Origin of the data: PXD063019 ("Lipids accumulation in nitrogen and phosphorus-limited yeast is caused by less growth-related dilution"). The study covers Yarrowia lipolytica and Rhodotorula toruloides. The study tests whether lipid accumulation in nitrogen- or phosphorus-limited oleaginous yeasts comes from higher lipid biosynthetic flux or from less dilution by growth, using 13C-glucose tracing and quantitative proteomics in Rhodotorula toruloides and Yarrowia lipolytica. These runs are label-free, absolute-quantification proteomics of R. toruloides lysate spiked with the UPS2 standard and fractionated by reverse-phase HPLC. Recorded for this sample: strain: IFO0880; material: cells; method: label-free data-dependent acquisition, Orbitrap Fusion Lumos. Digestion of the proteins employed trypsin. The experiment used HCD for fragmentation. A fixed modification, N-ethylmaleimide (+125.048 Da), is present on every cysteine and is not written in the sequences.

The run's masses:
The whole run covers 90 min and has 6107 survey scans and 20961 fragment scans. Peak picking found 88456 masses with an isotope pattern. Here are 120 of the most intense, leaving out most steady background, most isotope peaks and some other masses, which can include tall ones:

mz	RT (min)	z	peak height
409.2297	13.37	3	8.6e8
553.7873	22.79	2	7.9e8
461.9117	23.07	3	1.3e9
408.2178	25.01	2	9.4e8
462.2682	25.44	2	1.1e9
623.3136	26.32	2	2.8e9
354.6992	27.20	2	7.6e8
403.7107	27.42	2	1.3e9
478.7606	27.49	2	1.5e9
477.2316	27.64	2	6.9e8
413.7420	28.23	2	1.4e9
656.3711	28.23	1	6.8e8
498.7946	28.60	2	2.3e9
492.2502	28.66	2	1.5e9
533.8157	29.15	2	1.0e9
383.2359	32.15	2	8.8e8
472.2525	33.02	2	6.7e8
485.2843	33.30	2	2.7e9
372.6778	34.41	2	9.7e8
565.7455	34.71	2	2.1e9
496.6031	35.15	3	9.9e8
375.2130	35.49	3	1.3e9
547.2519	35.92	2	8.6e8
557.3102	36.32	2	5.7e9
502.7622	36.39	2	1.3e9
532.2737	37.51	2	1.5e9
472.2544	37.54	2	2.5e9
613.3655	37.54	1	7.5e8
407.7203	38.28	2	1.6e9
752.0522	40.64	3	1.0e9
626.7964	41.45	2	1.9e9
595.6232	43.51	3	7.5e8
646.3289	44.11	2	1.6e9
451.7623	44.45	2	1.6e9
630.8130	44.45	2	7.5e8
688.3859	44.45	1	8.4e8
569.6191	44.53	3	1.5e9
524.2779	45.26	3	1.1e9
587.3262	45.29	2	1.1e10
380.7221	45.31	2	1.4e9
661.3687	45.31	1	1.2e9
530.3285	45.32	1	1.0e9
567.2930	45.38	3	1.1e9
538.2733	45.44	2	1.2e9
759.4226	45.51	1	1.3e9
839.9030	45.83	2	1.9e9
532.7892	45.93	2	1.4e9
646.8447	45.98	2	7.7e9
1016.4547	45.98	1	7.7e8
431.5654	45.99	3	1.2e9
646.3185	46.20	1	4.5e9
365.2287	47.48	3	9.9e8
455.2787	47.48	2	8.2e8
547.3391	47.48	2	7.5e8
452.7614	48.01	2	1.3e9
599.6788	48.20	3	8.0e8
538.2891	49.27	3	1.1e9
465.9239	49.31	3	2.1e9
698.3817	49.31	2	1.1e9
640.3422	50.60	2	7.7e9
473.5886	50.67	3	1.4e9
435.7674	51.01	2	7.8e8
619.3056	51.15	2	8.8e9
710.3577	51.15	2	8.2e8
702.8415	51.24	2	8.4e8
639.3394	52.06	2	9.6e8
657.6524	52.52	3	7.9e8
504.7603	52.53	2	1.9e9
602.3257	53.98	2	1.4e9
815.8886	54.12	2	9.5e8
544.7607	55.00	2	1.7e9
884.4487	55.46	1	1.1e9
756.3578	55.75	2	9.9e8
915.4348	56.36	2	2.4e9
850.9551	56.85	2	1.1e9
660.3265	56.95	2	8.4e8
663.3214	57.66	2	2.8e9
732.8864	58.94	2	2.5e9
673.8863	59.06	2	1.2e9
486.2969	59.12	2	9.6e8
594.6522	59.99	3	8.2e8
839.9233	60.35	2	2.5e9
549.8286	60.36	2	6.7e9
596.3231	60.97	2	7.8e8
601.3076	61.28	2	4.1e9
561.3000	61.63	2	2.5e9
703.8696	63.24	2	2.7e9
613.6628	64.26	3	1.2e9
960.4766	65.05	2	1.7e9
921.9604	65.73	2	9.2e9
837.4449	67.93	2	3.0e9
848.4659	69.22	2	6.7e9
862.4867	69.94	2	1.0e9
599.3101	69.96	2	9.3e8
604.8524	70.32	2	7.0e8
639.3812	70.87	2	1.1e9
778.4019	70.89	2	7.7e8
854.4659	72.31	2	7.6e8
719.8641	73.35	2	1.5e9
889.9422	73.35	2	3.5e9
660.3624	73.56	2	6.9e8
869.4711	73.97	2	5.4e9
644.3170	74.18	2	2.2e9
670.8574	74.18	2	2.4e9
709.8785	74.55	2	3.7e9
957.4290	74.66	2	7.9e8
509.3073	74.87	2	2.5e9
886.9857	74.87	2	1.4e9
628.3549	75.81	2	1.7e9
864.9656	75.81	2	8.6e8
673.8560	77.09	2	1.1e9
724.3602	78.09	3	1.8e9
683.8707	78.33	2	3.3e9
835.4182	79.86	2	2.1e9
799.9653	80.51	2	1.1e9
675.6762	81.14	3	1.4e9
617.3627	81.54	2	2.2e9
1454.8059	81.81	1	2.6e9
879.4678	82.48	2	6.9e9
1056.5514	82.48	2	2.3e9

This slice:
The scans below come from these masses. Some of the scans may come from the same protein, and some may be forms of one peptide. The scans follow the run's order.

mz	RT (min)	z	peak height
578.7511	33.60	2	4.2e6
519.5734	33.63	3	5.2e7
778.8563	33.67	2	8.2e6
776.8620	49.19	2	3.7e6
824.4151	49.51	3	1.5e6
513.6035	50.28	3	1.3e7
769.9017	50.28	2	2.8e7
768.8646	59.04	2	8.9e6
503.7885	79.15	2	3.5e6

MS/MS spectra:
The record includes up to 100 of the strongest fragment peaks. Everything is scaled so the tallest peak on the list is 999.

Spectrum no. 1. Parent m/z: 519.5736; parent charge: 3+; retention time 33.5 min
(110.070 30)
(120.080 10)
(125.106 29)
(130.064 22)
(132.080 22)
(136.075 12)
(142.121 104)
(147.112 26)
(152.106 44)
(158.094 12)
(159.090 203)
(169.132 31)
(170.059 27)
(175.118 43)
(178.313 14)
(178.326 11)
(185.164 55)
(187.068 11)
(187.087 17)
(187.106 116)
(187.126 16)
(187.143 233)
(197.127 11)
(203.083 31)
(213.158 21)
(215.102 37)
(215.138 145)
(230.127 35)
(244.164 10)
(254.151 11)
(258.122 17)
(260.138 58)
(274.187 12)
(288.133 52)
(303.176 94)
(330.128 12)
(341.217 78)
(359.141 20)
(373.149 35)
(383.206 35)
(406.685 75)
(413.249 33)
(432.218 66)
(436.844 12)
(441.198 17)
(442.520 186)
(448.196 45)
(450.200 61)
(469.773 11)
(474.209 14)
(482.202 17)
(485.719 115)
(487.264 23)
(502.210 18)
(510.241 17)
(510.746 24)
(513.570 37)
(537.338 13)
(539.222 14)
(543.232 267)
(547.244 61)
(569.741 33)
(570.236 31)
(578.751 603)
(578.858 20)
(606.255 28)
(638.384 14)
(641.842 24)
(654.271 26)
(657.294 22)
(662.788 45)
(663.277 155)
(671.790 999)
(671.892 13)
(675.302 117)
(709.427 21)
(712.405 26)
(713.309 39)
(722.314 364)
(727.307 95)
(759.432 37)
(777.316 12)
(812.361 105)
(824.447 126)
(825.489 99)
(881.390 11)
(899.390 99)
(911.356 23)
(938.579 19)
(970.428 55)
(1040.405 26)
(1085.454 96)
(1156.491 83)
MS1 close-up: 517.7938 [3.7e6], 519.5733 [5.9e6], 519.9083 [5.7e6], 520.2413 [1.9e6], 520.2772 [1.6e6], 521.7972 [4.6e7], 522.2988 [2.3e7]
Fragment annotation:
175.118: y1
303.176: y2
432.218: y3
547.244: y4
675.302: y5
812.361: y6
406.685: y6^2
899.390: y7
450.200: y7^2
970.428: y8
485.719: y8^2
1085.454: y9
543.232: y9^2
1156.491: y10
578.751: y10^2
671.790: y11^2
448.196: y11^3
722.314: y12^2
215.138: b2
158.094: y1-NH3
657.294: y5-H2O
881.390: y7-H2O
441.198: y7-H2O^2
569.741: y10-H2O^2
570.236: y10-NH3^2
662.788: y11-H2O^2
663.277: y11-NH3^2
713.309: y12-H2O^2
197.127: b2-H2O
383.206: b3-H2O
187.143: a2
513.570: p-H2O^3
230.127: int WA-CO
258.122: int WA
260.138: int TW-CO
288.133: int TW
373.149: int WAD
110.070: Imm-H
159.090: Imm-W
Proposed sequence: LTWADASHQDEQR
Probability: 99%
Source protein: BY PROTMAP: gi|472585471|gb|EMS23025.1| acetyltransferase GNAT family [Rhodosporidium toruloides NP11] gi|647399415|emb|CDR44166.1| RHTO0S09e00760g1_1 [Rhodosporidium toruloides] (FGENESH: predicted gene_11.304, A0A0K3CMN7)
Probably co-isolated: DVDATPVPPK [z=2] - y1 147.112, b2 215.102, y2 244.164, b3 330.128, y3 341.217, b5 502.210, y5 537.338, y6 638.384, y8 824.447

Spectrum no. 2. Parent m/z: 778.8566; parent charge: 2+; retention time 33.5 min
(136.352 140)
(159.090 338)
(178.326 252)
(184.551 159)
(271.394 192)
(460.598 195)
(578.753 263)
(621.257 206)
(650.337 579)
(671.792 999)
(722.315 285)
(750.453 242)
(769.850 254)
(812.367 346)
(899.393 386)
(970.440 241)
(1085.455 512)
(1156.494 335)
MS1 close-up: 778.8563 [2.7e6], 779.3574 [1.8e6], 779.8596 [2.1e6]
Same neutral mass as scan 1, at another charge and at about the same time. Recurring here: that scan's y6, y7, y8, y9, y10, y10^2, y11^2 and y12^2.
Fragment annotation:
812.367: y6
899.393: y7
970.440: y8
1085.455: y9
1156.494: y10
578.753: y10^2
671.792: y11^2
722.315: y12^2
769.850: p-H2O^2
159.090: Imm-W
Proposed sequence: LTWADASHQDEQR
Probability: 99%
Source protein: BY PROTMAP: gi|472585471|gb|EMS23025.1| acetyltransferase GNAT family [Rhodosporidium toruloides NP11] gi|647399415|emb|CDR44166.1| RHTO0S09e00760g1_1 [Rhodosporidium toruloides] (FGENESH: predicted gene_11.304, A0A0K3CMN7)

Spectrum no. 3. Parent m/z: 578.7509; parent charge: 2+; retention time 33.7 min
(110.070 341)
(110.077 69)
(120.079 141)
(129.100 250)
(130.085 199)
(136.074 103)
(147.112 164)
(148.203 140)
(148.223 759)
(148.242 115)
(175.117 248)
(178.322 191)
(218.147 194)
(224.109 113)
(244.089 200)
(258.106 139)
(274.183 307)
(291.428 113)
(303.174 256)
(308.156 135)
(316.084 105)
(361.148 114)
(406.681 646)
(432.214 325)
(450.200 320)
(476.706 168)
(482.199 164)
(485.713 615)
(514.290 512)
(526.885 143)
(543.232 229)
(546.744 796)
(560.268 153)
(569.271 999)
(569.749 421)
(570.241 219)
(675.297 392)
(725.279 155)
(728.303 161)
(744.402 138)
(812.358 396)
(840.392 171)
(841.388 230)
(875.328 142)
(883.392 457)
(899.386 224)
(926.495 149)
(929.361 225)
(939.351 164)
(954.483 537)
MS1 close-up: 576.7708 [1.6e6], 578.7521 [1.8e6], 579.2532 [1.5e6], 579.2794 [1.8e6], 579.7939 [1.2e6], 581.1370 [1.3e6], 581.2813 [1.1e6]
Against scan 1, this peptide measures about 400.21 Da lighter. Shared peaks include that scan's y3, y5, y6, y6^2, y7, y7^2, y8^2 and y9^2.
Fragment annotation:
175.117: y1
303.174: y2
432.214: y3
675.297: y5
812.358: y6
406.681: y6^2
899.386: y7
450.200: y7^2
485.713: y8^2
543.232: y9^2
258.106: b3
482.199: b5
725.279: b7
476.706: y8-H2O^2
569.749: p-H2O^2
570.241: p-NH3^2
110.070: Imm-H
Proposed sequence: ADASHQDEQR
Probability: 99%
Source protein: BY PROTMAP: gi|472585471|gb|EMS23025.1| acetyltransferase GNAT family [Rhodosporidium toruloides NP11] gi|647399415|emb|CDR44166.1| RHTO0S09e00760g1_1 [Rhodosporidium toruloides] (FGENESH: predicted gene_11.304, A0A0K3CMN7)

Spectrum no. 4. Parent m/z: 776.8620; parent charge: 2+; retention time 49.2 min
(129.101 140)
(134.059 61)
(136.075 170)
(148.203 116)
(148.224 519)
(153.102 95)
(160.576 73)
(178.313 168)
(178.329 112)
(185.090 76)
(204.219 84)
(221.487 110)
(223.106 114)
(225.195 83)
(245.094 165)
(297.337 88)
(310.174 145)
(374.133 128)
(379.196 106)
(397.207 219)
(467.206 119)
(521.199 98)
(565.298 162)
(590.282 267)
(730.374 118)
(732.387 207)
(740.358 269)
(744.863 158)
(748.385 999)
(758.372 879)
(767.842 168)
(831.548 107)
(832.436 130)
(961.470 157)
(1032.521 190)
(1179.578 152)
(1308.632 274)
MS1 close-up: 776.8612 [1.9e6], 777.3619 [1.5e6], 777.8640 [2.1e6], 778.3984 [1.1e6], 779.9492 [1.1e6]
Fragment annotation:
832.436: y8
961.470: y9
1032.521: y10
1179.578: y11
590.282: y11^2
1308.632: y12
245.094: b2
374.133: b3
521.199: b4
129.101: y1-H2O
758.372: y7-NH3
744.863: p-CH4SO^2
767.842: p-H2O^2
Proposed sequence: PM[Oxidation]EFAEGTDVELAK
Probability: 85%
Other candidates: none of these (15%)
Source protein: BY PROTMAP: gi|472585471|gb|EMS23025.1| acetyltransferase GNAT family [Rhodosporidium toruloides NP11] gi|647399415|emb|CDR44166.1| RHTO0S09e00760g1_1 [Rhodosporidium toruloides] (FGENESH: predicted gene_11.304, A0A0K3CMN7)

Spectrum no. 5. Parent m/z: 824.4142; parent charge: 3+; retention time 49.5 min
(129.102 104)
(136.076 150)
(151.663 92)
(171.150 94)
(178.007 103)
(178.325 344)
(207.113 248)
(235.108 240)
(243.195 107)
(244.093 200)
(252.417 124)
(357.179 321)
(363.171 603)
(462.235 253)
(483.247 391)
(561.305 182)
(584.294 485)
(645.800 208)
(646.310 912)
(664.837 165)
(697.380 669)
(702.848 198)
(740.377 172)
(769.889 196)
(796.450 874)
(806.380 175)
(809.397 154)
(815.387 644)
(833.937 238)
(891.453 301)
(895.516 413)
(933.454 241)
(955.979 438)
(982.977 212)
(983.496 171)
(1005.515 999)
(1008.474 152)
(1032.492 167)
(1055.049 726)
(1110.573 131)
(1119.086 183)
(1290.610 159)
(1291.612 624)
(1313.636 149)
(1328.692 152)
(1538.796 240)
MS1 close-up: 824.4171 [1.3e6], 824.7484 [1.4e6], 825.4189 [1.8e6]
Fragment annotation: none
Proposed sequence: none found

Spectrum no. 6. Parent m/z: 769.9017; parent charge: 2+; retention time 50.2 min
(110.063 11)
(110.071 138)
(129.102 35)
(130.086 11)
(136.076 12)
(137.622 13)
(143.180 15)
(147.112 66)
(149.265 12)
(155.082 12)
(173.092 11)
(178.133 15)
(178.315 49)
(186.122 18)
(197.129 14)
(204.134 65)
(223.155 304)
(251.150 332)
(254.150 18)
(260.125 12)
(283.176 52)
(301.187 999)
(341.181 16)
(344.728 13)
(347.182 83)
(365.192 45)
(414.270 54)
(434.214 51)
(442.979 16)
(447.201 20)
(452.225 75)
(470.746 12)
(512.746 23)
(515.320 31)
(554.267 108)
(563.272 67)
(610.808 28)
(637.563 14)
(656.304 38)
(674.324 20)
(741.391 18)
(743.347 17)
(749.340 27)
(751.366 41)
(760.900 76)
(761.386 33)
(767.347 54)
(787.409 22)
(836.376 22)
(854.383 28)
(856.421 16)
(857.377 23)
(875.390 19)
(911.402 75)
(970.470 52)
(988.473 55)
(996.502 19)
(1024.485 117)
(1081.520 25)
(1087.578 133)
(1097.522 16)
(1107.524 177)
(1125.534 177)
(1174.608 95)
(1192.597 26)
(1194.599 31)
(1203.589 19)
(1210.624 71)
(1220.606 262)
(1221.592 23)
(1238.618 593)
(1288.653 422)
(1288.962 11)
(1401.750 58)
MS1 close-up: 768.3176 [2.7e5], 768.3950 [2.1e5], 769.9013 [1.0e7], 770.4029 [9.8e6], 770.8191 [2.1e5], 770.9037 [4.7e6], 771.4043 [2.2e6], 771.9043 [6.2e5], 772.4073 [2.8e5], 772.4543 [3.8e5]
Fragment annotation:
147.112: y1
204.134: y2
301.187: y3
414.270: y4
515.320: y5
1087.578: y11
1174.608: y12
1288.653: y13
1401.750: y14
251.150: b2
365.192: b3
452.225: b4
767.347: b7
854.383: b8
911.402: b9
1024.485: b10
512.746: b10^2
1125.534: b11
563.272: b11^2
1238.618: b12
129.102: y1-H2O
130.086: y1-NH3
186.122: y2-H2O
283.176: y3-H2O
347.182: b3-H2O
434.214: b4-H2O
749.340: b7-H2O
836.376: b8-H2O
447.201: b9-H2O^2
1107.524: b11-H2O
554.267: b11-H2O^2
1220.606: b12-H2O
1221.592: b12-NH3
610.808: b12-H2O^2
223.155: a2
1210.624: a12
760.900: p-H2O^2
761.386: p-NH3^2
155.082: int PG
110.071: Imm-H
Proposed sequence: HINSPSMSGITIPGK
Probability: 99%
Source protein: Uncharacterized protein (FGENESH: predicted gene_7.100, A0A0K3CDQ8)

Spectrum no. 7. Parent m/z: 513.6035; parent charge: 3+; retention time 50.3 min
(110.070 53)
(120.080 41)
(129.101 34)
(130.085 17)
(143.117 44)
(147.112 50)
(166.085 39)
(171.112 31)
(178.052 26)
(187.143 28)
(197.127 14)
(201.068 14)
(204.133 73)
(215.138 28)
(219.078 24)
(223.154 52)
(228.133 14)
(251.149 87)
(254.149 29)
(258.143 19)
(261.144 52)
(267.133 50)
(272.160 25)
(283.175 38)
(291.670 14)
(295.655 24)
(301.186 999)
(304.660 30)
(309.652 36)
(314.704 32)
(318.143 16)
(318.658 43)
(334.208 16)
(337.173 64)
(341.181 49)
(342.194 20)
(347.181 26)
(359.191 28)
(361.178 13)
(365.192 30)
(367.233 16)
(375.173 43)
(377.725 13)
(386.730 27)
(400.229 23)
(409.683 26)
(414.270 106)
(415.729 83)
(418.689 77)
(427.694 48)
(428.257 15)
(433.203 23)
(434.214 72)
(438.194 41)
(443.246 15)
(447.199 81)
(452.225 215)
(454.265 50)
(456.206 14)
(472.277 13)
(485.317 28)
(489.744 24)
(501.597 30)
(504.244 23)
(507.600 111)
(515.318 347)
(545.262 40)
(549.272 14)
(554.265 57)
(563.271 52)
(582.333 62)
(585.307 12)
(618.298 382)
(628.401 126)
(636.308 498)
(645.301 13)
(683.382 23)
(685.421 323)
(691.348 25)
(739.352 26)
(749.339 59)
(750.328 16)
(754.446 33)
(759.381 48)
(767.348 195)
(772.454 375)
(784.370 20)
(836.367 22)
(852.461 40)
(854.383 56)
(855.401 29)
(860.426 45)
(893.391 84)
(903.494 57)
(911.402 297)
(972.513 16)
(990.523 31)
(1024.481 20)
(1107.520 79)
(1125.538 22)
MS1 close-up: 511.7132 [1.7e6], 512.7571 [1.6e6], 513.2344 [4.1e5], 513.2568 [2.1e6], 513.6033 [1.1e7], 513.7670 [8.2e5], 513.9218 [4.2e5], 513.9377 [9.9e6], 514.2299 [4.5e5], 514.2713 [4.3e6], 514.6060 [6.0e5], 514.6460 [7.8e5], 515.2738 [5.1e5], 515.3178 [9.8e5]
Same neutral mass as scan 6, at another charge and at about the same time. Shared peaks include scan 6's b10, b11, b11^2, y1, y2, y3, y4 and y5.
Fragment annotation:
147.112: y1
204.133: y2
301.186: y3
414.270: y4
515.318: y5
628.401: y6
314.704: y6^2
685.421: y7
772.454: y8
386.730: y8^2
903.494: y9
990.523: y10
251.149: b2
365.192: b3
452.225: b4
549.272: b5
636.308: b6
318.658: b6^2
767.348: b7
854.383: b8
427.694: b8^2
911.402: b9
456.206: b9^2
1024.481: b10
1125.538: b11
563.271: b11^2
129.101: y1-H2O
130.085: y1-NH3
283.175: y3-H2O
334.208: y7-H2O^2
754.446: y8-H2O
377.725: y8-H2O^2
443.246: y9-H2O^2
972.513: y10-H2O
347.181: b3-H2O
434.214: b4-H2O
618.298: b6-H2O
309.652: b6-H2O^2
749.339: b7-H2O
750.328: b7-NH3
375.173: b7-H2O^2
836.367: b8-H2O
418.689: b8-H2O^2
893.391: b9-H2O
447.199: b9-H2O^2
1107.520: b11-H2O
554.265: b11-H2O^2
223.154: a2
739.352: a7
507.600: p-H2O^3
143.117: int GI-CO
171.112: int GI
187.143: int IT-CO
197.127: int IT-H2O
201.068: int SM-H2O
215.138: int IT
219.078: int SM
228.133: int IN
254.149: int GIT-H2O
258.143: int SGI
272.160: int GIT
359.191: int SGIT
110.070: Imm-H
Proposed sequence: HINSPSMSGITIPGK
Probability: 99%
Source protein: Uncharacterized protein (FGENESH: predicted gene_7.100, A0A0K3CDQ8)

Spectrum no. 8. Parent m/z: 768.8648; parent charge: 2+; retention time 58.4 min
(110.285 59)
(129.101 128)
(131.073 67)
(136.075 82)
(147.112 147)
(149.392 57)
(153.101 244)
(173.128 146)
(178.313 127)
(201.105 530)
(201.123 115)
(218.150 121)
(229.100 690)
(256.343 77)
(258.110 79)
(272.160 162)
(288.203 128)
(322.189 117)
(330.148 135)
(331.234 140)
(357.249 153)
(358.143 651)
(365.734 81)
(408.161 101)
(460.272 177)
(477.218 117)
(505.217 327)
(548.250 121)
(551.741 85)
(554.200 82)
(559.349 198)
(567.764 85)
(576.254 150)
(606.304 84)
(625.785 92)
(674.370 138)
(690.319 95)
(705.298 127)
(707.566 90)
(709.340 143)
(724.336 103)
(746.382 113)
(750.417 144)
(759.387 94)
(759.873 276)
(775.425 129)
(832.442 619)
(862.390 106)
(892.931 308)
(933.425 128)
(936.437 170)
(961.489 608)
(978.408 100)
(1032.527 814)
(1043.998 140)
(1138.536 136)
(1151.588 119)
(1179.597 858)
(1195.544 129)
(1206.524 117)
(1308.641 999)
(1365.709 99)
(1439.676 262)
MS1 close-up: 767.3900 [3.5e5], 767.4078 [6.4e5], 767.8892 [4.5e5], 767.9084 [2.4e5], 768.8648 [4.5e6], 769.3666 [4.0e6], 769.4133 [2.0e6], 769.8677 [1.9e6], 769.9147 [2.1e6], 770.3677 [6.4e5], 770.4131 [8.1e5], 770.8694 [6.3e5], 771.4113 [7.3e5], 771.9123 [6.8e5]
Compared with scan 4, the neutral mass is about 15.99 Da lighter. Recurring here: scan 4's y8, y9, y10, y11 and y12. Shifted by that mass: scan 4's b2 to 229.100, b3 to 358.143, b4 to 505.217.
Fragment annotation:
147.112: y1
218.150: y2
331.234: y3
460.272: y4
559.349: y5
674.370: y6
775.425: y7
832.442: y8
961.489: y9
1032.527: y10
1179.597: y11
1308.641: y12
1439.676: y13
229.100: b2
358.143: b3
505.217: b4
576.254: b5
705.298: b6
129.101: y1-H2O
201.123: y2-NH3
201.105: a2
330.148: a3
477.218: a4
759.873: p-H2O^2
258.110: int AEG
408.161: int MEF
Proposed sequence: PMEFAEGTDVELAK
Probability: 99%
Source protein: BY PROTMAP: gi|472585471|gb|EMS23025.1| acetyltransferase GNAT family [Rhodosporidium toruloides NP11] gi|647399415|emb|CDR44166.1| RHTO0S09e00760g1_1 [Rhodosporidium toruloides] (FGENESH: predicted gene_11.304, A0A0K3CMN7)

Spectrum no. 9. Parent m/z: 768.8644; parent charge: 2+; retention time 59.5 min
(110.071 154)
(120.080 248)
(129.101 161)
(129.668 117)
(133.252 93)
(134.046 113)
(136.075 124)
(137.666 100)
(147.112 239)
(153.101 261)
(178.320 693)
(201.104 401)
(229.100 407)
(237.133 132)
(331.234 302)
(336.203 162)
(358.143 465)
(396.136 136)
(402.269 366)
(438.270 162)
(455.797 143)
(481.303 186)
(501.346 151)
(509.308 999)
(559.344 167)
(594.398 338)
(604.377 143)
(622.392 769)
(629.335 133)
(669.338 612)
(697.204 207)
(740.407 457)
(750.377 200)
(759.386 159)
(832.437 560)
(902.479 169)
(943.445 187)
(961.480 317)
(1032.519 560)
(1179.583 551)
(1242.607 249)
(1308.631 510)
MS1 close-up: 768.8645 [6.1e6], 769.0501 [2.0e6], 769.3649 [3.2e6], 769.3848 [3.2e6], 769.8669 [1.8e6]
Same precursor as scan 8. Recurring here: scan 8's y1, y3, y5, y8, y9, y10, y11 and y12.
Fragment annotation:
147.112: y1
331.234: y3
559.344: y5
832.437: y8
961.480: y9
1032.519: y10
1179.583: y11
1308.631: y12
229.100: b2
358.143: b3
129.101: y1-H2O
201.104: a2
120.080: Imm-F
Proposed sequence: PMEFAEGTDVELAK
Probability: 99%
Source protein: BY PROTMAP: gi|472585471|gb|EMS23025.1| acetyltransferase GNAT family [Rhodosporidium toruloides NP11] gi|647399415|emb|CDR44166.1| RHTO0S09e00760g1_1 [Rhodosporidium toruloides] (FGENESH: predicted gene_11.304, A0A0K3CMN7)

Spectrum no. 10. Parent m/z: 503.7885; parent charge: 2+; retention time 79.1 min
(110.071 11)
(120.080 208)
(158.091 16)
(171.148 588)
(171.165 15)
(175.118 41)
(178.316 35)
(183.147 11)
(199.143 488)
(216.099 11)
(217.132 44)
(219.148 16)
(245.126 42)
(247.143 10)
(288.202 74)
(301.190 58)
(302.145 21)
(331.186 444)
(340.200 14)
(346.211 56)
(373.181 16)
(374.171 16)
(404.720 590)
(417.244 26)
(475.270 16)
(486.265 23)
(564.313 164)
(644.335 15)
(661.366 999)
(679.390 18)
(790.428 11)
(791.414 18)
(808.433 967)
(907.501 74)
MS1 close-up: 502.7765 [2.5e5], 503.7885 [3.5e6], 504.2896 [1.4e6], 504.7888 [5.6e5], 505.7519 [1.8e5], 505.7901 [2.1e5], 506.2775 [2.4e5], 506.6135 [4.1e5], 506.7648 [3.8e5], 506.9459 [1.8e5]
Fragment annotation:
175.118: y1
288.202: y2
417.244: y3
564.313: y4
661.366: y5
331.186: y5^2
808.433: y6
404.720: y6^2
907.501: y7
199.143: b2
346.211: b3
158.091: y1-NH3
644.335: y5-NH3
790.428: y6-H2O
171.148: a2
217.132: int FP-CO
219.148: int VF-CO
245.126: int FP
247.143: int VF
374.171: int PFE
120.080: Imm-F
Proposed sequence: VVFPFELR
Probability: 99%
Source protein: ubiquitinyl hydrolase 1 (FGENESH: predicted gene_1.589, A0A0K3C7C3)

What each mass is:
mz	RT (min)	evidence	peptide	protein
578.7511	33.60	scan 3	ADASHQDEQR	BY PROTMAP: gi|472585471|gb|EMS23025.1| acetyltransferase GNAT family [Rhodosporidium toruloides NP11] gi|647399415|emb|CDR44166.1| RHTO0S09e00760g1_1 [Rhodosporidium toruloides] (A0A0K3CMN7)
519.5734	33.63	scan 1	LTWADASHQDEQR	BY PROTMAP: gi|472585471|gb|EMS23025.1| acetyltransferase GNAT family [Rhodosporidium toruloides NP11] gi|647399415|emb|CDR44166.1| RHTO0S09e00760g1_1 [Rhodosporidium toruloides] (A0A0K3CMN7)
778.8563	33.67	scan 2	LTWADASHQDEQR	BY PROTMAP: gi|472585471|gb|EMS23025.1| acetyltransferase GNAT family [Rhodosporidium toruloides NP11] gi|647399415|emb|CDR44166.1| RHTO0S09e00760g1_1 [Rhodosporidium toruloides] (A0A0K3CMN7)
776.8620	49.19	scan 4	PM[Oxidation]EFAEGTDVELAK	BY PROTMAP: gi|472585471|gb|EMS23025.1| acetyltransferase GNAT family [Rhodosporidium toruloides NP11] gi|647399415|emb|CDR44166.1| RHTO0S09e00760g1_1 [Rhodosporidium toruloides] (A0A0K3CMN7)
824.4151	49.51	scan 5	not assigned	-
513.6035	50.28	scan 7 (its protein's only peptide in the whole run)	HINSPSMSGITIPGK	Uncharacterized protein (A0A0K3CDQ8) (rests on one peptide)
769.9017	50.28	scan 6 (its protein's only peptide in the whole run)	HINSPSMSGITIPGK	Uncharacterized protein (A0A0K3CDQ8) (rests on one peptide)
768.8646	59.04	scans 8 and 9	PMEFAEGTDVELAK	BY PROTMAP: gi|472585471|gb|EMS23025.1| acetyltransferase GNAT family [Rhodosporidium toruloides NP11] gi|647399415|emb|CDR44166.1| RHTO0S09e00760g1_1 [Rhodosporidium toruloides] (A0A0K3CMN7)
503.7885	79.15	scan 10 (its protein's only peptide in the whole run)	VVFPFELR	ubiquitinyl hydrolase 1 (A0A0K3C7C3) (rests on one peptide)

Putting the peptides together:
- Scans 1, 2, 3, 4, 8 and 9: 3 peptides of BY PROTMAP: gi|472585471|gb|EMS23025.1| acetyltransferase GNAT family [Rhodosporidium toruloides NP11] gi|647399415|emb|CDR44166.1| RHTO0S09e00760g1_1 [Rhodosporidium toruloides] (FGENESH: predicted gene_11.304, A0A0K3CMN7). These scans cover residues 243-255 and 510-523 of its 623 residues.